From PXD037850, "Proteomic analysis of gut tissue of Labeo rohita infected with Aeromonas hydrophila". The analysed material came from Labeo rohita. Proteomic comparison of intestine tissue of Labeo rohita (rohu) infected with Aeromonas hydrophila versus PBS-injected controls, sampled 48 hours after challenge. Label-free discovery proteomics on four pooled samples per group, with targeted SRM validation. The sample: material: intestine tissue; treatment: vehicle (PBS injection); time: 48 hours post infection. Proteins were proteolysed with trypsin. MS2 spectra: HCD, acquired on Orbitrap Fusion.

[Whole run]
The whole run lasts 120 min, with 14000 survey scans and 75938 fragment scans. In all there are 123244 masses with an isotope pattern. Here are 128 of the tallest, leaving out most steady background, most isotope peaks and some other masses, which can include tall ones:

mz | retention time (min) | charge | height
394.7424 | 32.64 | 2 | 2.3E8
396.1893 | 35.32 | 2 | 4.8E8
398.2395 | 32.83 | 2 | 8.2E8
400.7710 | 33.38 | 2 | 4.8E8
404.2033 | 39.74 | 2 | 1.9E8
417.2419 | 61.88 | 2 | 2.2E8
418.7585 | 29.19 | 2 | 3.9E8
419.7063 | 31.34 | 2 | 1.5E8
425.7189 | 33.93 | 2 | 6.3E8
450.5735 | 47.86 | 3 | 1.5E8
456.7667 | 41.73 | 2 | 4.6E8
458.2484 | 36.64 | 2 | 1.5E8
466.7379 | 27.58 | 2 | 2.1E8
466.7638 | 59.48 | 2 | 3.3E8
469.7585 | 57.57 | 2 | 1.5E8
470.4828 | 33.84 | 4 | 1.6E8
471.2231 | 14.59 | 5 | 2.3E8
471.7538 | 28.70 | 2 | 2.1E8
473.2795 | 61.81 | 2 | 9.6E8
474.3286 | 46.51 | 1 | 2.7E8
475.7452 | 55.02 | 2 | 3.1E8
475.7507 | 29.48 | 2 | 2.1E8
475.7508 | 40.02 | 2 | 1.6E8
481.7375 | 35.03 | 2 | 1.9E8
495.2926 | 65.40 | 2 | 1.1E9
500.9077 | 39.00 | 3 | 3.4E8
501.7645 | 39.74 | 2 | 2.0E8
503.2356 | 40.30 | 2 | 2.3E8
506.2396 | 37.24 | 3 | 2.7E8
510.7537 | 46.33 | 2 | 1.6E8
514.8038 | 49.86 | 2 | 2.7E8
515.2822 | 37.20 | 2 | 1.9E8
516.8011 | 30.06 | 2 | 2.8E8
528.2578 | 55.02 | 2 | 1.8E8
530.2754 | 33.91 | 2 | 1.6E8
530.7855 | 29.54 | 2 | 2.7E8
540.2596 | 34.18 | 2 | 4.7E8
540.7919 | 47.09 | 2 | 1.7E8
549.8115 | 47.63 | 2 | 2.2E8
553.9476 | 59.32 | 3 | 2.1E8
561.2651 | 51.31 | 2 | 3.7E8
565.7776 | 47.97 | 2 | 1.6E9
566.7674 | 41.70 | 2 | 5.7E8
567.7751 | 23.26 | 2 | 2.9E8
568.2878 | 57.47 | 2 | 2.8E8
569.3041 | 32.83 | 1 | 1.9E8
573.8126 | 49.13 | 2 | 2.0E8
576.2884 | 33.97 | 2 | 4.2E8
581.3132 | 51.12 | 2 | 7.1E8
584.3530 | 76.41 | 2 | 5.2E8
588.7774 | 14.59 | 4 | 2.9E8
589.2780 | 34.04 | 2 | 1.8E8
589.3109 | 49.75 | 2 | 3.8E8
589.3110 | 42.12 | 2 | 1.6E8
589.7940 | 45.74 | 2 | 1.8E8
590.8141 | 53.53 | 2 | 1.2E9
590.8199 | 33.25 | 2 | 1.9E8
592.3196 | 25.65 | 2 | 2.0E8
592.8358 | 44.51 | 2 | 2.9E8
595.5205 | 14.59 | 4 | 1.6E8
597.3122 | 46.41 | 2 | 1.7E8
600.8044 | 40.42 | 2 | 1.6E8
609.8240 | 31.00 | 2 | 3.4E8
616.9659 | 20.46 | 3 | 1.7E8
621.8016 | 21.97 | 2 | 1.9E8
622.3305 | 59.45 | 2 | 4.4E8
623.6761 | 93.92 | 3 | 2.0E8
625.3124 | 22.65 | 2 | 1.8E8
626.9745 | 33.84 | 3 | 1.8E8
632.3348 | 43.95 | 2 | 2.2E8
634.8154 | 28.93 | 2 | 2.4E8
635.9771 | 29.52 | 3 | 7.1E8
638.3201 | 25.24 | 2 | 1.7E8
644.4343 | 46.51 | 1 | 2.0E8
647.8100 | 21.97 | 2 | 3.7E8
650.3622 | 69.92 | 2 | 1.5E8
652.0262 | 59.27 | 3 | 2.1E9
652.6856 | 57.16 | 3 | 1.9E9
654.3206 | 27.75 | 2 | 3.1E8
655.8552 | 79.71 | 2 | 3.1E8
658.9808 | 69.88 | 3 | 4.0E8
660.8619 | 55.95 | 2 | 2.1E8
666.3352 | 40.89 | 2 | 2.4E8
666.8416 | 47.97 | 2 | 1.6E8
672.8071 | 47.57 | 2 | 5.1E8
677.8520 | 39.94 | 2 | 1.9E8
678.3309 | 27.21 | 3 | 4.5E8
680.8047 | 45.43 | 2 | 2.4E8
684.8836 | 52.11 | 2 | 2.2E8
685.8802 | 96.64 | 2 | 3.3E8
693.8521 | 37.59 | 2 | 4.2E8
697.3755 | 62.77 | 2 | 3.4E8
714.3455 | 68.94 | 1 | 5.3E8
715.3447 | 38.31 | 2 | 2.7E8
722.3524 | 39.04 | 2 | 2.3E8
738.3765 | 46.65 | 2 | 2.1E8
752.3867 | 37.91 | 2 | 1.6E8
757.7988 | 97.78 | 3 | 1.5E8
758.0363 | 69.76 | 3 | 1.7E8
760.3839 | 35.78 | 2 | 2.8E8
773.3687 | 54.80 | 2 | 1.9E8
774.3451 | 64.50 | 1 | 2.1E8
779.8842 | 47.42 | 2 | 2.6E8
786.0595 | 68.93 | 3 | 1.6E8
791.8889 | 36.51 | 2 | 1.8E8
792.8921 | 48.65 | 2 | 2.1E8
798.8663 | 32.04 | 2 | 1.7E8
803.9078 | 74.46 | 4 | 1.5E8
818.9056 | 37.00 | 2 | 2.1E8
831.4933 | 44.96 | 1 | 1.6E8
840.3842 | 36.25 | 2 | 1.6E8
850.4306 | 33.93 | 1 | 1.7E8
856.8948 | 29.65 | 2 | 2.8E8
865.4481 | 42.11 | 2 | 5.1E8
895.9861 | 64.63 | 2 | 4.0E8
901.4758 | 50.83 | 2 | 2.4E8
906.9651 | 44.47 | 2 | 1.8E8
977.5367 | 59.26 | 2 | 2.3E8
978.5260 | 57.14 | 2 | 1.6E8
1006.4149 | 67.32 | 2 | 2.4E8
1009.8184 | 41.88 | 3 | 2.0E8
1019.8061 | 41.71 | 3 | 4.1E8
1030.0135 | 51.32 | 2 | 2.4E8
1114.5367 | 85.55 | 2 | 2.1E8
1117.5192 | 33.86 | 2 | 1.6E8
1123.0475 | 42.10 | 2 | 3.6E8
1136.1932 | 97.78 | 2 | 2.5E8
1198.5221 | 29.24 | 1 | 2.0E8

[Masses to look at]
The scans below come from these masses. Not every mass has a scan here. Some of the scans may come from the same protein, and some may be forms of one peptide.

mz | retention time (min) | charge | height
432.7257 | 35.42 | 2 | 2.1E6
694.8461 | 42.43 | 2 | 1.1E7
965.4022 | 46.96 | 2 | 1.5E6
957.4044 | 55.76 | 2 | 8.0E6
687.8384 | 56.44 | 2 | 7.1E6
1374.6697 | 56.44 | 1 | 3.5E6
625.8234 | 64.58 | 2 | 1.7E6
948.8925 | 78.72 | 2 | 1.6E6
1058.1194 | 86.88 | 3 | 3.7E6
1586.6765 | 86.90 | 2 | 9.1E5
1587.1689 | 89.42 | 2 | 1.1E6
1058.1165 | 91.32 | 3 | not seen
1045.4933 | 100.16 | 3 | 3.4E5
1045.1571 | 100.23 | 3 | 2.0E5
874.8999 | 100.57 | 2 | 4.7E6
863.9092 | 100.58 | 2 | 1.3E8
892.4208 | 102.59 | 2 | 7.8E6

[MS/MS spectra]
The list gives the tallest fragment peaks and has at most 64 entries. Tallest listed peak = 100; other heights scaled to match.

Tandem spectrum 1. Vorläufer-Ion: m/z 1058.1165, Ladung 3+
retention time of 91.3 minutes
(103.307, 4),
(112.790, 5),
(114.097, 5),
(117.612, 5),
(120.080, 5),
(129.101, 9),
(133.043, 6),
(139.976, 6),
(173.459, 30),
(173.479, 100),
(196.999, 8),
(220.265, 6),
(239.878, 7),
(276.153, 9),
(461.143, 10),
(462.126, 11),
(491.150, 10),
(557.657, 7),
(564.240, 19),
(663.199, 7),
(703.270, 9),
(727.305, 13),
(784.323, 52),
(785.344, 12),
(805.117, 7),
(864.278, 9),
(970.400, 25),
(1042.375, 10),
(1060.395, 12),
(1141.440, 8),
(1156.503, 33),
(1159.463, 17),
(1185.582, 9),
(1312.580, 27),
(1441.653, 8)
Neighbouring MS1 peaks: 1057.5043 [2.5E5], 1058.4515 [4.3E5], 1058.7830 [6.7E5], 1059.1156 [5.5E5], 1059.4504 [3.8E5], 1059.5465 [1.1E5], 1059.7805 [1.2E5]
Candidates:
1. DSC[Carbamidomethyl]QGDSGGPVVC[Carbamidomethyl]NGELQGVVSWGYGC[Carbamidomethyl]AEK: 90%
Ions assigned: 276.153 (y2) | 564.240 (y5) | 727.305 (y6) | 784.323 (y7) | 970.400 (y8) | 1156.503 (y10) | 1312.580 (y12) | 491.150 (b4) | 663.199 (b6) | 864.278 (b9) | 1060.395 (b11) | 1159.463 (b12) | 129.101 (y1-H2O) | 1042.375 (b11-H2O) | 1141.440 (b12-H2O) | 461.143 (int. C[Carbamidomethyl]QGD) | 133.043 (C(cam) immonium)

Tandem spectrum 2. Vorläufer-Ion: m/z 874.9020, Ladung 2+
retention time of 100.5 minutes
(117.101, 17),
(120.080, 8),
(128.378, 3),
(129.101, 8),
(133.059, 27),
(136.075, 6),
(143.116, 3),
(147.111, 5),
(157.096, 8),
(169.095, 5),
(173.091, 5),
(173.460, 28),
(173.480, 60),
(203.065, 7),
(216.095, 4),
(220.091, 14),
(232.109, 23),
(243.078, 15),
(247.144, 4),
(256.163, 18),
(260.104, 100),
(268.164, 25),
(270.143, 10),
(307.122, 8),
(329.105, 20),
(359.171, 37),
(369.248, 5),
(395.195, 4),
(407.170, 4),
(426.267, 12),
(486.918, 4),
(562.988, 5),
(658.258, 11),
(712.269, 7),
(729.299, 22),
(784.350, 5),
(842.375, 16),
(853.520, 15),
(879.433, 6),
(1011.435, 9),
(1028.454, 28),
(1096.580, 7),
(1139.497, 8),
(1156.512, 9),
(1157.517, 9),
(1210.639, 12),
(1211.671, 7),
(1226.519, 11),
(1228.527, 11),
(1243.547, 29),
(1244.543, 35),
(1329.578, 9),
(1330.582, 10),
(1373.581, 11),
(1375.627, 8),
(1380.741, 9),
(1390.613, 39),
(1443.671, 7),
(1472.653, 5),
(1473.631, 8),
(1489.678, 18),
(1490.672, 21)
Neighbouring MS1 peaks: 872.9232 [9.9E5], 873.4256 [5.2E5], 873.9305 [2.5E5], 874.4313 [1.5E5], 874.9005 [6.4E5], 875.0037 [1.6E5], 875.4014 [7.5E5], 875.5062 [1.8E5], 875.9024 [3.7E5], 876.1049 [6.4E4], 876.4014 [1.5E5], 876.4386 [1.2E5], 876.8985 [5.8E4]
Candidates:
1. VC[Carbamidomethyl]VFSQWLADTISSN with a sodium ion in place of a proton (+21.982 Da) (unlocalised): 90%
Ions assigned: 133.059 (y1) | 220.091 (y2) | 307.122 (y3) | 658.258 (y6) | 729.299 (y7) | 842.375 (y8) | 1028.454 (y9) | 1156.512 (y10) | 1243.547 (y11) | 1390.613 (y12) | 1489.678 (y13) | 260.104 (b2) | 359.171 (b3) | 1228.527 (b10) | 1329.578 (b11) | 203.065 (y2-NH3) | 712.269 (y7-NH3) | 1011.435 (y9-NH3) | 1139.497 (y10-NH3) | 1226.519 (y11-NH3) | 1373.581 (y12-NH3) | 1472.653 (y13-NH3) | 232.109 (a2) | 216.095 (int. SQ) | 247.144 (int. VF) | 407.170 (int. C[Carbamidomethyl]VF) | 120.080 (F immonium) | 1157.517 (y10 isotope) | 1244.543 (y11 isotope) | 1330.582 (b11 isotope) | 1490.672 (y13 isotope)

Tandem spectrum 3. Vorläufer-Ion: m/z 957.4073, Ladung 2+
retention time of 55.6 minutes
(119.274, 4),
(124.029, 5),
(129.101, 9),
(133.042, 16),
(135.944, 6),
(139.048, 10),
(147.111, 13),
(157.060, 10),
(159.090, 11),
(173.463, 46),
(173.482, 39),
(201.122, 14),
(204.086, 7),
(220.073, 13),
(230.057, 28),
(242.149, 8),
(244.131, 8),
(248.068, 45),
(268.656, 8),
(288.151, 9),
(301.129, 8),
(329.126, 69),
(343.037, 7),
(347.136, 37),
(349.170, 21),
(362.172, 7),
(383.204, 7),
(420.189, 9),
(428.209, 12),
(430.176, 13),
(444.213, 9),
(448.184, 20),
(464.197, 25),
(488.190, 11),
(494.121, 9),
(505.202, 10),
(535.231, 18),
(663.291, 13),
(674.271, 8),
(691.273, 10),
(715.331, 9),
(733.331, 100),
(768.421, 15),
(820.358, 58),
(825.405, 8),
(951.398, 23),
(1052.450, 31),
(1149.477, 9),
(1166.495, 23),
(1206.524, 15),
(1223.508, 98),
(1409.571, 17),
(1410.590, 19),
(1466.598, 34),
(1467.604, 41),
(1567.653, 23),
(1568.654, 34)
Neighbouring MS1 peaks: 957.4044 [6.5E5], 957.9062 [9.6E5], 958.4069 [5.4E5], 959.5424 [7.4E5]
Candidates:
1. C[Carbamidomethyl]SVTGWGNTMSPTADSDK: 99%
Ions assigned: 147.111 (y1) | 349.170 (y3) | 464.197 (y4) | 535.231 (y5) | 733.331 (y7) | 820.358 (y8) | 951.398 (y9) | 1052.450 (y10) | 1166.495 (y11) | 1223.508 (y12) | 1409.571 (y13) | 1466.598 (y14) | 1567.653 (y15) | 248.068 (b2) | 347.136 (b3) | 448.184 (b4) | 505.202 (b5) | 691.273 (b6) | 129.101 (y1-H2O) | 244.131 (y2-H2O) | 715.331 (y7-H2O) | 1149.477 (y11-NH3) | 230.057 (b2-H2O) | 329.126 (b3-H2O) | 430.176 (b4-H2O) | 133.042 (a1) | 220.073 (a2) | 420.189 (a4) | 663.291 (a6) | 201.122 (int. VT) | 288.151 (int. SVT) | 301.129 (int. GWG) | 159.090 (W immonium) | 1467.604 (y14 isotope) | 1568.654 (y15 isotope)

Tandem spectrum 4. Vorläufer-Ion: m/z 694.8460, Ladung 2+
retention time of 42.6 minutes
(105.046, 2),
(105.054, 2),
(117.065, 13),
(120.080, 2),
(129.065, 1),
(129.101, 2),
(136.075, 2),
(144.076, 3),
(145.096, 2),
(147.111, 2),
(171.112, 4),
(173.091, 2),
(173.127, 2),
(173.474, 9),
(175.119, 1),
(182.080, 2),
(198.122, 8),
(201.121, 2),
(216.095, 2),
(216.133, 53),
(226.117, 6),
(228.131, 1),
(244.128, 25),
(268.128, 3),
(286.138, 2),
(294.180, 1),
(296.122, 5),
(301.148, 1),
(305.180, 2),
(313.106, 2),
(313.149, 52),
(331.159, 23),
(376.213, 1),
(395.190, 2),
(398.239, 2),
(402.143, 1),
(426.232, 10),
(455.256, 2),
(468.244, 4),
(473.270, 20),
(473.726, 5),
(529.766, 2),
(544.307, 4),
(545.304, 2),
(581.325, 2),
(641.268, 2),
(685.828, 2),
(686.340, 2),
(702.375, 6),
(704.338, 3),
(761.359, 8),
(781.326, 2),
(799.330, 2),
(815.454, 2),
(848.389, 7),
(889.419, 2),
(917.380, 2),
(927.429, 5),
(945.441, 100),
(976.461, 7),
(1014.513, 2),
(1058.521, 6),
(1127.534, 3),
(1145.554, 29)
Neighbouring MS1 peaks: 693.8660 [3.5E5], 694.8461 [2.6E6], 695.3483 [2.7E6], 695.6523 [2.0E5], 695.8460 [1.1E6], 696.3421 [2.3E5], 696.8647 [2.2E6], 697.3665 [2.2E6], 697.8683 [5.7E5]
Candidates:
1. [Carbamidomethyl]-SVSLPSGC[Carbamidomethyl]APAGTK: 70%
2. something else: 30%
Ions assigned: 147.111 (y1) | 305.180 (y3) | 376.213 (y4) | 473.270 (y5) | 544.307 (y6) | 704.338 (y7) | 761.359 (y8) | 848.389 (y9) | 945.441 (y10) | 1058.521 (y11) | 529.766 (y11++) | 1145.554 (y12) | 244.128 (b2) | 331.159 (b3) | 129.101 (y1-H2O) | 455.256 (y5-H2O) | 927.429 (y10-H2O) | 1127.534 (y12-H2O) | 226.117 (b2-H2O) | 313.149 (b3-H2O) | 426.232 (b4-H2O) | 117.065 (a1) | 216.133 (a2) | 129.065 (int. AG) | 173.127 (int. SL-CO) | 201.121 (int. SL) | 402.143 (int. PSGC[Carbamidomethyl])

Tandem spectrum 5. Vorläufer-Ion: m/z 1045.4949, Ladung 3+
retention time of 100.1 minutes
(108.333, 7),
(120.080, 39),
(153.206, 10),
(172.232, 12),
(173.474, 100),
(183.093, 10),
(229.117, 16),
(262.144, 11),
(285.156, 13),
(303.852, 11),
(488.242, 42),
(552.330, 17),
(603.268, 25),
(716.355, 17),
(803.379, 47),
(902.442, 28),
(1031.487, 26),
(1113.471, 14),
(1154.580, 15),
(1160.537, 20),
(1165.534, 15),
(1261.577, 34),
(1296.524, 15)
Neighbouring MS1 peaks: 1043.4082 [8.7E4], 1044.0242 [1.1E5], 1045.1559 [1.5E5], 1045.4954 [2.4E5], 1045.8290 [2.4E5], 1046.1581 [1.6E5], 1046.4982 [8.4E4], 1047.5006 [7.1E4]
Candidates:
1. VEPILLDDDTDDLFAEATEEVSLDSPER isolated at M+1: 90%
Ions assigned: 488.242 (y4) | 603.268 (y5) | 716.355 (y6) | 803.379 (y7) | 902.442 (y8) | 1031.487 (y9) | 1160.537 (y10) | 1261.577 (y11) | 229.117 (b2) | 552.330 (b5) | 120.080 (F immonium)

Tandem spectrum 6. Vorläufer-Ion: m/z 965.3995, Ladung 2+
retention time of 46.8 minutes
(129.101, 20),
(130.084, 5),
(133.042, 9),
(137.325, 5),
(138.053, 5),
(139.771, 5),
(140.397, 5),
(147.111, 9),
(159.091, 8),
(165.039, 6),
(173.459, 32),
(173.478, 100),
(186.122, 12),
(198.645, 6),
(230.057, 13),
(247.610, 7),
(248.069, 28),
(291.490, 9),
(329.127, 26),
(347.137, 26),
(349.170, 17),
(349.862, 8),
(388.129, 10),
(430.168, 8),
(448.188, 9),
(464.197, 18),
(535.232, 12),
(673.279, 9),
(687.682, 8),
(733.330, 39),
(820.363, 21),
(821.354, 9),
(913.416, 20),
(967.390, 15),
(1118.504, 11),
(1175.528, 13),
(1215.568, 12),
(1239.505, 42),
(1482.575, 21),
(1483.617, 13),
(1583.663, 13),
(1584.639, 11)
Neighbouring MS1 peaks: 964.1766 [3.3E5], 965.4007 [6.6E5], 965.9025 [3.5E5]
Relative to scan 3, this peptide measures about 15.98 Da heavier. Shared peaks include scan 3's b3, b4, y1, y3, y4, y5, y7 and y8. Moved by the same mass: that scan's y9 to 967.390, y12 to 1239.505, y15 to 1583.663.
Candidates:
1. C[Carbamidomethyl]SVTGWGNTM[Oxidation]SPTADSDK: 99%
Ions assigned: 147.111 (y1) | 349.170 (y3) | 464.197 (y4) | 535.232 (y5) | 733.330 (y7) | 820.363 (y8) | 967.390 (y9) | 1239.505 (y12) | 1583.663 (y15) | 248.069 (b2) | 347.137 (b3) | 448.188 (b4) | 129.101 (y1-H2O) | 130.084 (y1-NH3) | 230.057 (b2-H2O) | 329.127 (b3-H2O) | 430.168 (b4-H2O) | 673.279 (b6-H2O) | 133.042 (a1) | 159.091 (W immonium)

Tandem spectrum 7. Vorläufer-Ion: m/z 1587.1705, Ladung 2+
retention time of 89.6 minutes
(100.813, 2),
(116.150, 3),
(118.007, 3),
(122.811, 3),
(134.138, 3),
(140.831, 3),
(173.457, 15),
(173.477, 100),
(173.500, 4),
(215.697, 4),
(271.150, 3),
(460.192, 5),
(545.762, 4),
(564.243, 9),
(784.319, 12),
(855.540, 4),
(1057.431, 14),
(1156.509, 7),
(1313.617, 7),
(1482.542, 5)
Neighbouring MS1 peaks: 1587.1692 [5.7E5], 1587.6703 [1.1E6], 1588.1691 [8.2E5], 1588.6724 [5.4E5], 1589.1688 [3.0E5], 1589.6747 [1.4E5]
Candidates:
1. DSC[Carbamidomethyl]QGDSGGPVVC[Carbamidomethyl]N[Deamidated]GELQGVVSWGYGC[Carbamidomethyl]AEK: 50%
2. DSC[Carbamidomethyl]QGDSGGPVVC[Carbamidomethyl]NGELQGVVSWGYGC[Carbamidomethyl]AEK isolated at M+1: 5%
3. something else: 45%
Ions assigned under the best match: 564.243 (y5) | 784.319 (y7) | 1057.431 (y9) | 1156.509 (y10)

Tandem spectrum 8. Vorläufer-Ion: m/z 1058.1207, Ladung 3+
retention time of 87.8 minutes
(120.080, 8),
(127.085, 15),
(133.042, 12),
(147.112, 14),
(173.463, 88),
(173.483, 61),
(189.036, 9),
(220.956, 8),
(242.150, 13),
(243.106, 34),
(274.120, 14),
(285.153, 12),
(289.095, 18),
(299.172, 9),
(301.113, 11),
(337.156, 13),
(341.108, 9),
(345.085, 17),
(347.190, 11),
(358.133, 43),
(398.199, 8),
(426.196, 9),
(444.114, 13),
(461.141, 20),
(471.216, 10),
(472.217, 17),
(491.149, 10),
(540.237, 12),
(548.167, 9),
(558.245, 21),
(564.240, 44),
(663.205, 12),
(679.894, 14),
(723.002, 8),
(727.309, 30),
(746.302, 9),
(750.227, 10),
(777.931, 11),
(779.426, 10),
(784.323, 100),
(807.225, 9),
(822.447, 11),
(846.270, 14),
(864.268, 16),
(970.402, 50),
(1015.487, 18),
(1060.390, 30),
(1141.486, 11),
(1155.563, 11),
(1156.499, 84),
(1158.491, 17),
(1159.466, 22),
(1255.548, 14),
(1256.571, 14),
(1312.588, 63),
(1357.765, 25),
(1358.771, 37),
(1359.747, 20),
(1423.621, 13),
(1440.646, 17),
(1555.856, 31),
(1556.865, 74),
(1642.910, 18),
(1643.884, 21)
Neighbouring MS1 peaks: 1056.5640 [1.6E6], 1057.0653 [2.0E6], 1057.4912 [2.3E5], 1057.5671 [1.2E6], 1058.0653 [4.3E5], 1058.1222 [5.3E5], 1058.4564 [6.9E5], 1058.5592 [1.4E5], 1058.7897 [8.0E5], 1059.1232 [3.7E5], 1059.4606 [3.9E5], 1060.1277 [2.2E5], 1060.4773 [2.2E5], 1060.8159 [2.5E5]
Same precursor as scan 1, but 4 min earlier. Shared peaks include scan 1's b11, b12, y5, y6, y7, y8, y10 and y12.
Candidates:
1. DSC[Carbamidomethyl]QGDSGGPVVC[Carbamidomethyl]NGELQGVVSWGYGC[Carbamidomethyl]AEK: 99%
Ions assigned: 147.112 (y1) | 347.190 (y3) | 564.240 (y5) | 727.309 (y6) | 784.323 (y7) | 970.402 (y8) | 1156.499 (y10) | 1312.588 (y12) | 1440.646 (y13) | 491.149 (b4) | 548.167 (b5) | 663.205 (b6) | 750.227 (b7) | 864.268 (b9) | 1060.390 (b11) | 1159.466 (b12) | 1423.621 (y13-NH3) | 345.085 (b3-H2O) | 285.153 (int. QGV) | 289.095 (int. GC[Carbamidomethyl]A) | 301.113 (int. QGD) | 461.141 (int. C[Carbamidomethyl]QGD) | 133.042 (C(cam) immonium)

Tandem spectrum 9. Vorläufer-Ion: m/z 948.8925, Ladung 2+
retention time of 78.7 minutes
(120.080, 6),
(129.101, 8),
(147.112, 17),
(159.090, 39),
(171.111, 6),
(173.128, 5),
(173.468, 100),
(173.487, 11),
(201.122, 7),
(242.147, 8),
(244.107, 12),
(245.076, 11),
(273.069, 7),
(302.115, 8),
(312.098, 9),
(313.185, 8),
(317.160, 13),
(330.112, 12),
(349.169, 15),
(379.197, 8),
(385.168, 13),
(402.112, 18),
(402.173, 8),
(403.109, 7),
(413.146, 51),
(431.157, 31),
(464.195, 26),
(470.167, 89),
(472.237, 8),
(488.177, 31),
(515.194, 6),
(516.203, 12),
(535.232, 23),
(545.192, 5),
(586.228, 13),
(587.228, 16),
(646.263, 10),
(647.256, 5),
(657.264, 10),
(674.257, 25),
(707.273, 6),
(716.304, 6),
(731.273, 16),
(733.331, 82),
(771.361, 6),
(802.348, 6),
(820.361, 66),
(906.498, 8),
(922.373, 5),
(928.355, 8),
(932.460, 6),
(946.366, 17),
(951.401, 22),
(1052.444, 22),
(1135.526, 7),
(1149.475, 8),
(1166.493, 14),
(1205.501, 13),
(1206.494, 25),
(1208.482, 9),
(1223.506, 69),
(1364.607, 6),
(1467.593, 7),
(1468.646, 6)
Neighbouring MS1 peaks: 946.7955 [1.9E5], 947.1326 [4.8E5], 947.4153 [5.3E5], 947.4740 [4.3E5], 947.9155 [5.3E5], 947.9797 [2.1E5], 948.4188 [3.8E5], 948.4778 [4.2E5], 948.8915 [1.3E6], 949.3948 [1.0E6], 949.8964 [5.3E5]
Compared with scan 3, the neutral mass is about 17.03 Da lighter. Shared peaks include scan 3's y4, y5, y7, y8, y9, y10, y11 and y12. Shifted by that mass: that scan's b3 to 330.112, b4 to 431.157, b5 to 488.177, b6 to 674.257.
Candidates:
1. C[Pyro-carbamidomethyl]SVTGWGNTMSPTADSDK: 70%
2. something else: 30%
Ions assigned: 147.112 (y1) | 349.169 (y3) | 464.195 (y4) | 535.232 (y5) | 733.331 (y7) | 820.361 (y8) | 951.401 (y9) | 1052.444 (y10) | 1166.493 (y11) | 1223.506 (y12) | 330.112 (b3) | 431.157 (b4) | 488.177 (b5) | 674.257 (b6) | 731.273 (b7) | 946.366 (b9) | 129.101 (y1-H2O) | 716.304 (y7-NH3) | 802.348 (y8-H2O) | 1149.475 (y11-NH3) | 1205.501 (y12-H2O) | 1206.494 (y12-NH3) | 312.098 (b3-H2O) | 413.146 (b4-H2O) | 470.167 (b5-H2O) | 928.355 (b9-H2O) | 302.115 (a3) | 646.263 (a6) | 173.128 (int. VT-CO) | 201.122 (int. VT) | 244.107 (int. GW) | 385.168 (int. PTAD) | 402.173 (int. TGWG) | 587.228 (int. PTADSD) | 159.090 (W immonium)

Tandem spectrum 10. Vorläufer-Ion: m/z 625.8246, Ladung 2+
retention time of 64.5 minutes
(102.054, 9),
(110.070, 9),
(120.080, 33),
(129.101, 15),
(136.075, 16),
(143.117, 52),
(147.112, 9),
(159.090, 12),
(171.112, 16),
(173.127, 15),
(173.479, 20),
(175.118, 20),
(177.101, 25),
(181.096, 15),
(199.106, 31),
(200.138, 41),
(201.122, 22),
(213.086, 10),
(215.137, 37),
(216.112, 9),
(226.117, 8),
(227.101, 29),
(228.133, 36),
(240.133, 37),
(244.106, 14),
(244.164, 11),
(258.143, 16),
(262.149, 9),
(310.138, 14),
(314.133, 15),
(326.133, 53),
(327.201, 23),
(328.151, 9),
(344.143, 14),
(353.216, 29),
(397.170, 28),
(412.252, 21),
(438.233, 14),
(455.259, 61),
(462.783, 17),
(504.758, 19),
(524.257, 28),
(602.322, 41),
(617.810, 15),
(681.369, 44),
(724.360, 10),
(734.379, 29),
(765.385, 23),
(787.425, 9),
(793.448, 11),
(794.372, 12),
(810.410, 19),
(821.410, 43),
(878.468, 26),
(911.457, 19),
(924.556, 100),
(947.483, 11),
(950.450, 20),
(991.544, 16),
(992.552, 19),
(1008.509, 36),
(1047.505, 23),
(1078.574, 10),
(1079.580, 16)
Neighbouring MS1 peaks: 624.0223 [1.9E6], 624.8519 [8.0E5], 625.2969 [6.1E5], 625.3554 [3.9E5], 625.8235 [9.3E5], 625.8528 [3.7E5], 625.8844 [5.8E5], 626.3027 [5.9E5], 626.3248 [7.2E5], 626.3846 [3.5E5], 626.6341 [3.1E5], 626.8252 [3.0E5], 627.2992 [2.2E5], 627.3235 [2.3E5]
Candidates:
1. EIPTEPVYFR: 90%
Ions assigned: 175.118 (y1) | 681.369 (y5) | 810.410 (y6) | 911.457 (y7) | 1008.509 (y8) | 504.758 (y8++) | 102.054 (a1) | 215.137 (a2) | 120.080 (F immonium) | 136.075 (Y immonium)

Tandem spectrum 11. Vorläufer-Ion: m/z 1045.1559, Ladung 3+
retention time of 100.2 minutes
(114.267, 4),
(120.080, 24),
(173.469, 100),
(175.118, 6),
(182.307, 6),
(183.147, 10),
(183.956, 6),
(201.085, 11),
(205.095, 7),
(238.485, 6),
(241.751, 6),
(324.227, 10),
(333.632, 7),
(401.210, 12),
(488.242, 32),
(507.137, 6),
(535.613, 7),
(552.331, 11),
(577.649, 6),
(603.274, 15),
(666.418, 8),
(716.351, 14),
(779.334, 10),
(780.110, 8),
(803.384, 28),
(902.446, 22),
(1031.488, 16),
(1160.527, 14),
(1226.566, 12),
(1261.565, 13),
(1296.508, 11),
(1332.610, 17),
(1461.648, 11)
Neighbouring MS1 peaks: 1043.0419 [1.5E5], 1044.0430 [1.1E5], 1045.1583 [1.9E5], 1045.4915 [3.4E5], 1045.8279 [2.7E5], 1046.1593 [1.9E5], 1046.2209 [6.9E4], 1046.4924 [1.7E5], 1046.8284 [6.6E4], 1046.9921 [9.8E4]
Candidates:
1. VEPILLDDDTDDLFAEATEEVSLDSPER: 90%
Ions assigned: 175.118 (y1) | 401.210 (y3) | 488.242 (y4) | 603.274 (y5) | 716.351 (y6) | 803.384 (y7) | 902.446 (y8) | 1031.488 (y9) | 1160.527 (y10) | 1261.565 (y11) | 1332.610 (y12) | 1461.648 (y13) | 552.331 (b5) | 1226.566 (b11) | 201.085 (int. AE) | 324.227 (int. PIL) | 120.080 (F immonium)

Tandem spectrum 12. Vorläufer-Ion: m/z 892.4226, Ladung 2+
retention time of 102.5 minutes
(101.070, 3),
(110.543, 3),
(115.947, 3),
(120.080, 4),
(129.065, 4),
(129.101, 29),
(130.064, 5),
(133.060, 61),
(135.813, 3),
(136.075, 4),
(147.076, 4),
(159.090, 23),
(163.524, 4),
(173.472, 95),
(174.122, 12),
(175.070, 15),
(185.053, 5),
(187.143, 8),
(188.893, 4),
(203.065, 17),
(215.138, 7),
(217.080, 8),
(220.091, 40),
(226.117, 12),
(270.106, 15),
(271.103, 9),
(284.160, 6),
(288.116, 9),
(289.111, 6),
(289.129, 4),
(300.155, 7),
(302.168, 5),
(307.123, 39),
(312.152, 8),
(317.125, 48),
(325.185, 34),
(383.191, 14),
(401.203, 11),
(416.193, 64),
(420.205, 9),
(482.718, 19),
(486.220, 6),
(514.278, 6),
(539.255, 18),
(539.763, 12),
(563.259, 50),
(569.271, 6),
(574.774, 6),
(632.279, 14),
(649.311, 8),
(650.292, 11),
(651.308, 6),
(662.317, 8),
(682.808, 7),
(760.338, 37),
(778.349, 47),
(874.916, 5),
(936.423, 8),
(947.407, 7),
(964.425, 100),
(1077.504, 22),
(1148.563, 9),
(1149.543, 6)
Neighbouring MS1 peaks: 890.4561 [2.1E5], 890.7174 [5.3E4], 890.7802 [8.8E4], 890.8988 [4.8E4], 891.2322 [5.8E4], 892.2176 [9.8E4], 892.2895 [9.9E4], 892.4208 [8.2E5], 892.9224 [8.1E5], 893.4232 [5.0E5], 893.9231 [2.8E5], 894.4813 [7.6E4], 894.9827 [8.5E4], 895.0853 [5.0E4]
Against scan 2, the neutral mass is about 35.04 Da heavier. The peaks in common include that scan's y1, y2 and y3.
Candidates:
1. [Carbamidomethyl]-VC[Carbamidomethyl]VFSQWLADTISSN: 90%
Ions assigned: 133.060 (y1) | 220.091 (y2) | 307.123 (y3) | 420.205 (y4) | 317.125 (b2) | 416.193 (b3) | 563.259 (b4) | 650.292 (b5) | 778.349 (b6) | 964.425 (b7) | 1077.504 (b8) | 203.065 (y2-NH3) | 289.111 (y3-H2O) | 632.279 (b5-H2O) | 760.338 (b6-H2O) | 947.407 (b7-NH3) | 129.101 (a1) | 289.129 (a2) | 147.076 (int. SS-CO) | 175.070 (int. SS) | 187.143 (int. TI-CO) | 215.138 (int. TI) | 217.080 (int. DT) | 270.106 (int. ADT-H2O) | 284.160 (int. TIS-H2O) | 288.116 (int. ADT) | 300.155 (int. LAD) | 302.168 (int. TIS) | 401.203 (int. LADT) | 101.070 (Q immonium) | 120.080 (F immonium) | 159.090 (W immonium)

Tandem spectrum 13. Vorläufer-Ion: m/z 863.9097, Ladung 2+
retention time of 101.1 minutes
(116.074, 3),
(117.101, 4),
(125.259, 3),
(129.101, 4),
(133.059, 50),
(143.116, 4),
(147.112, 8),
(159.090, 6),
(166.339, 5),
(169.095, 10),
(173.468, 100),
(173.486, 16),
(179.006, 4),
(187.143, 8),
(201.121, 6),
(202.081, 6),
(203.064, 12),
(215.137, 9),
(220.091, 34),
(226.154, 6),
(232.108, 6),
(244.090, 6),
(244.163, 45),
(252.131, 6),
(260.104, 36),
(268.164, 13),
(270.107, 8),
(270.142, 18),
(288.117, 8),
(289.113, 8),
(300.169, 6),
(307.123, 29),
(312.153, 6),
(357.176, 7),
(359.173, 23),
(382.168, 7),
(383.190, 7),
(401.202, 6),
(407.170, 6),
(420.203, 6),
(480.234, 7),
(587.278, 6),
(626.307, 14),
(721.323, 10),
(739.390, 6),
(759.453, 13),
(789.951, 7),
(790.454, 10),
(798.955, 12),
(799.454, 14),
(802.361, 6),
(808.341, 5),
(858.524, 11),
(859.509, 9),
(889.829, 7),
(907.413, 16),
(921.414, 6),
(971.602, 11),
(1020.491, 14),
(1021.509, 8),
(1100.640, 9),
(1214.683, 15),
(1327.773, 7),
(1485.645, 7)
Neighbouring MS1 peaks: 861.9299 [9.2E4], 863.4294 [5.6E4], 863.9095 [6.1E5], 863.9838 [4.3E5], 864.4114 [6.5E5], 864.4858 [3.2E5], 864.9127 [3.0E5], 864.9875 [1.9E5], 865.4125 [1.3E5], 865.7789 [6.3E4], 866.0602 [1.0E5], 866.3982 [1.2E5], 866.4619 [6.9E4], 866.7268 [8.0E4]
Relative to scan 12, this peptide measures about 57.03 Da lighter. The peaks in common include that scan's y1, y2, y3 and y4. Moved by the same mass: that scan's b2 to 260.104, b3 to 359.173, b6 to 721.323, b7 to 907.413, b8 to 1020.491.
Candidates:
1. VC[Carbamidomethyl]VFSQWLADTISSN: 99%
Ions assigned: 133.059 (y1) | 220.091 (y2) | 307.123 (y3) | 420.203 (y4) | 260.104 (b2) | 359.173 (b3) | 721.323 (b6) | 907.413 (b7) | 1020.491 (b8) | 202.081 (y2-H2O) | 203.064 (y2-NH3) | 289.113 (y3-H2O) | 232.108 (a2) | 270.107 (int. ADT-H2O) | 288.117 (int. ADT) | 401.202 (int. LADT) | 407.170 (int. C[Carbamidomethyl]VF) | 159.090 (W immonium)

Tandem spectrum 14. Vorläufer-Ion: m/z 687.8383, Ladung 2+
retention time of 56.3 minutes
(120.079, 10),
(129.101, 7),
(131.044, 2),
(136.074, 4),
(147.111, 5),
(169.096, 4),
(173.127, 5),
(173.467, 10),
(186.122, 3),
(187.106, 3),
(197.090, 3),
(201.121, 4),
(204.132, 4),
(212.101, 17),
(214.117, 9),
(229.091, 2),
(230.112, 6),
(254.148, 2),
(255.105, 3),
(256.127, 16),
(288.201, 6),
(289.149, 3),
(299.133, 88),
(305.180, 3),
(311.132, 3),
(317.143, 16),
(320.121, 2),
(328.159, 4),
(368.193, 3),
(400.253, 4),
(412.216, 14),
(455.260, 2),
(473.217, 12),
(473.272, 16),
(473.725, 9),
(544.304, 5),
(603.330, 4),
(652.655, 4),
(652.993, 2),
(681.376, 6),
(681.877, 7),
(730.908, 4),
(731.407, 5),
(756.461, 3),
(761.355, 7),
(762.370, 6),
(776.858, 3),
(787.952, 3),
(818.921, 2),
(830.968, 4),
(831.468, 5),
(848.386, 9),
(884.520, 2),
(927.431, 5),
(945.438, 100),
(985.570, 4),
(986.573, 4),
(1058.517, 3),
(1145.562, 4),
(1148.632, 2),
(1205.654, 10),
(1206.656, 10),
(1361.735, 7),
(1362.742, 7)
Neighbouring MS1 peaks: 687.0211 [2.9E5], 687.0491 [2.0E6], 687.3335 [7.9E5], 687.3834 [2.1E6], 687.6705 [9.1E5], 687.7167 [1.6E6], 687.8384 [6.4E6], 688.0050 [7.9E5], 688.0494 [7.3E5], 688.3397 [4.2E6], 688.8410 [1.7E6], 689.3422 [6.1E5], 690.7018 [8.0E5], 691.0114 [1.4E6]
Candidates:
1. [Carbamyl]-SVSLPSGC[Carbamidomethyl]APAGTK: 85%
2. something else: 15%
Ions assigned: 147.111 (y1) | 305.180 (y3) | 473.272 (y5) | 544.304 (y6) | 761.355 (y8) | 848.386 (y9) | 945.438 (y10) | 1058.517 (y11) | 1145.562 (y12) | 131.044 (b1) | 230.112 (b2) | 317.143 (b3) | 129.101 (y1-H2O) | 455.260 (y5-H2O) | 927.431 (y10-H2O) | 212.101 (b2-H2O) | 299.133 (b3-H2O) | 412.216 (b4-H2O) | 289.149 (a3) | 169.096 (int. AP) | 173.127 (int. SL-CO) | 187.106 (int. VS) | 201.121 (int. SL)

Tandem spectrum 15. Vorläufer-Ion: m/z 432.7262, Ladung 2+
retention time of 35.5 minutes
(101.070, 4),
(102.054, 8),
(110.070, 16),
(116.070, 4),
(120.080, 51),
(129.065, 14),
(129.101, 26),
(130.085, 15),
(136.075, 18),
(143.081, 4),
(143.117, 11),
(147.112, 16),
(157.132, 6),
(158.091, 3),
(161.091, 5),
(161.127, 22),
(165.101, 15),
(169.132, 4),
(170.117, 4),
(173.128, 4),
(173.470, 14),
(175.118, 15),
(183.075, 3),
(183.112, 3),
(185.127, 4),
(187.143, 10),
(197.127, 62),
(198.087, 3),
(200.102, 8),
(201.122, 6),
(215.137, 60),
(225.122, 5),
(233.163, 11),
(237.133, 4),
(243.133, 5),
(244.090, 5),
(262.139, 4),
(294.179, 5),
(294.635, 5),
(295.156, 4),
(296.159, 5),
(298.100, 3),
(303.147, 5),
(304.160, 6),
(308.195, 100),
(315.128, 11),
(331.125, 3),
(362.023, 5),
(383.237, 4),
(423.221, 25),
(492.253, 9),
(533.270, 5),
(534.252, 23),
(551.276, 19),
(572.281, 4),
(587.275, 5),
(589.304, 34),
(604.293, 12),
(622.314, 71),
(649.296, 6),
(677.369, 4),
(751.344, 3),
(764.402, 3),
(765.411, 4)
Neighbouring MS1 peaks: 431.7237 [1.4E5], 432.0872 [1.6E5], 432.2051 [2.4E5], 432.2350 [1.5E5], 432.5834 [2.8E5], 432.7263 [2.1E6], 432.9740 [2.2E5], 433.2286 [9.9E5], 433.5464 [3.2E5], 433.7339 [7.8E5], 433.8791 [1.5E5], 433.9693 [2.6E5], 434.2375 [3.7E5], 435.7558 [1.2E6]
Candidates:
1. EIAQFEK: 90%
Ions assigned: 147.112 (y1) | 423.221 (y3) | 551.276 (y4) | 622.314 (y5) | 243.133 (b2) | 129.101 (y1-H2O) | 130.085 (y1-NH3) | 533.270 (y4-H2O) | 534.252 (y4-NH3) | 303.147 (y5-NH3++) | 225.122 (b2-H2O) | 296.159 (b3-H2O) | 102.054 (a1) | 215.137 (a2) | 157.132 (int. IA-CO) | 185.127 (int. IA) | 200.102 (int. AQ) | 101.070 (Q immonium) | 120.080 (F immonium)

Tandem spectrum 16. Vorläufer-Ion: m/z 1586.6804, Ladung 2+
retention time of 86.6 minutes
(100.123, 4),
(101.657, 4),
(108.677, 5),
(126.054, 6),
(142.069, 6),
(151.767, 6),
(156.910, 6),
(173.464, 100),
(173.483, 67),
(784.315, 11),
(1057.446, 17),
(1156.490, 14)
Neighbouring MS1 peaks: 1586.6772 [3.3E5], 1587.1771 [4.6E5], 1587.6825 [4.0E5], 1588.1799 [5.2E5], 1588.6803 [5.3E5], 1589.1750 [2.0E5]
Candidates:
1. DSC[Carbamidomethyl]QGDSGGPVVC[Carbamidomethyl]NGELQGVVSWGYGC[Carbamidomethyl]AEK: 60%
2. something else: 40%
Ions assigned: 784.315 (y7) | 1057.446 (y9) | 1156.490 (y10)

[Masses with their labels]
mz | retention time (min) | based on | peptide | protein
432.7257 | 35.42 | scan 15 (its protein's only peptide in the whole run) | EIAQFEK | Sperm flagellar protein 2 (A0ABQ8MQ80) (rests on one peptide)
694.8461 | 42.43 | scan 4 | [Carbamidomethyl]-SVSLPSGC[Carbamidomethyl]APAGTK (uncertain) | trypsin (A0A498LRA4), if the peptide is right
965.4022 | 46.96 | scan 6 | C[Carbamidomethyl]SVTGWGNTM[Oxidation]SPTADSDK | trypsin (A0A498LRA4)
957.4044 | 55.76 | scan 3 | C[Carbamidomethyl]SVTGWGNTMSPTADSDK | trypsin (A0A498LRA4)
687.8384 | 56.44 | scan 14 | [Carbamyl]-SVSLPSGC[Carbamidomethyl]APAGTK | trypsin (A0A498LRA4)
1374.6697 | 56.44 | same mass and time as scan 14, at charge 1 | [Carbamyl]-SVSLPSGC[Carbamidomethyl]APAGTK | trypsin (A0A498LRA4)
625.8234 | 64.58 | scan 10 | EIPTEPVYFR | -
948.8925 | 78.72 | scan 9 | C[Pyro-carbamidomethyl]SVTGWGNTMSPTADSDK (uncertain) | trypsin (A0A498LRA4), if the peptide is right
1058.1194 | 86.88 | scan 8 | DSC[Carbamidomethyl]QGDSGGPVVC[Carbamidomethyl]NGELQGVVSWGYGC[Carbamidomethyl]AEK | trypsin (A0A498LRA4)
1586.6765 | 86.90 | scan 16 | DSC[Carbamidomethyl]QGDSGGPVVC[Carbamidomethyl]NGELQGVVSWGYGC[Carbamidomethyl]AEK (uncertain) | trypsin (A0A498LRA4), if the peptide is right
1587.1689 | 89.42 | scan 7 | DSC[Carbamidomethyl]QGDSGGPVVC[Carbamidomethyl]N[Deamidated]GELQGVVSWGYGC[Carbamidomethyl]AEK (only a guess) | trypsin (A0A498LRA4), if the peptide is right
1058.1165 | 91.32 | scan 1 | DSC[Carbamidomethyl]QGDSGGPVVC[Carbamidomethyl]NGELQGVVSWGYGC[Carbamidomethyl]AEK | trypsin (A0A498LRA4)
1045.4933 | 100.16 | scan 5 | VEPILLDDDTDDLFAEATEEVSLDSPER isolated at M+1 | Sorting nexin-2 (A0ABQ8MJB7)
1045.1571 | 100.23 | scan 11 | VEPILLDDDTDDLFAEATEEVSLDSPER | Sorting nexin-2 (A0ABQ8MJB7)
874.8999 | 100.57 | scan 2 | VC[Carbamidomethyl]VFSQWLADTISSN and a sodium ion in place of a proton (+21.982 Da), position not fixed by the fragments | trypsin (A0A498LRA4)
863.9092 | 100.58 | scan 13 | VC[Carbamidomethyl]VFSQWLADTISSN | trypsin (A0A498LRA4)
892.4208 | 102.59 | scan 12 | [Carbamidomethyl]-VC[Carbamidomethyl]VFSQWLADTISSN | trypsin (A0A498LRA4)

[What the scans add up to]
- Scans 1, 2, 3, 6, 8, 12, 13 and 14: 4 peptides of trypsin (ROHU_005031, A0A498LRA4). These scans cover residues 122-153, 190-219 and 228-242 of its 242 residues. Scans 4, 7, 9 and 16 may belong here too.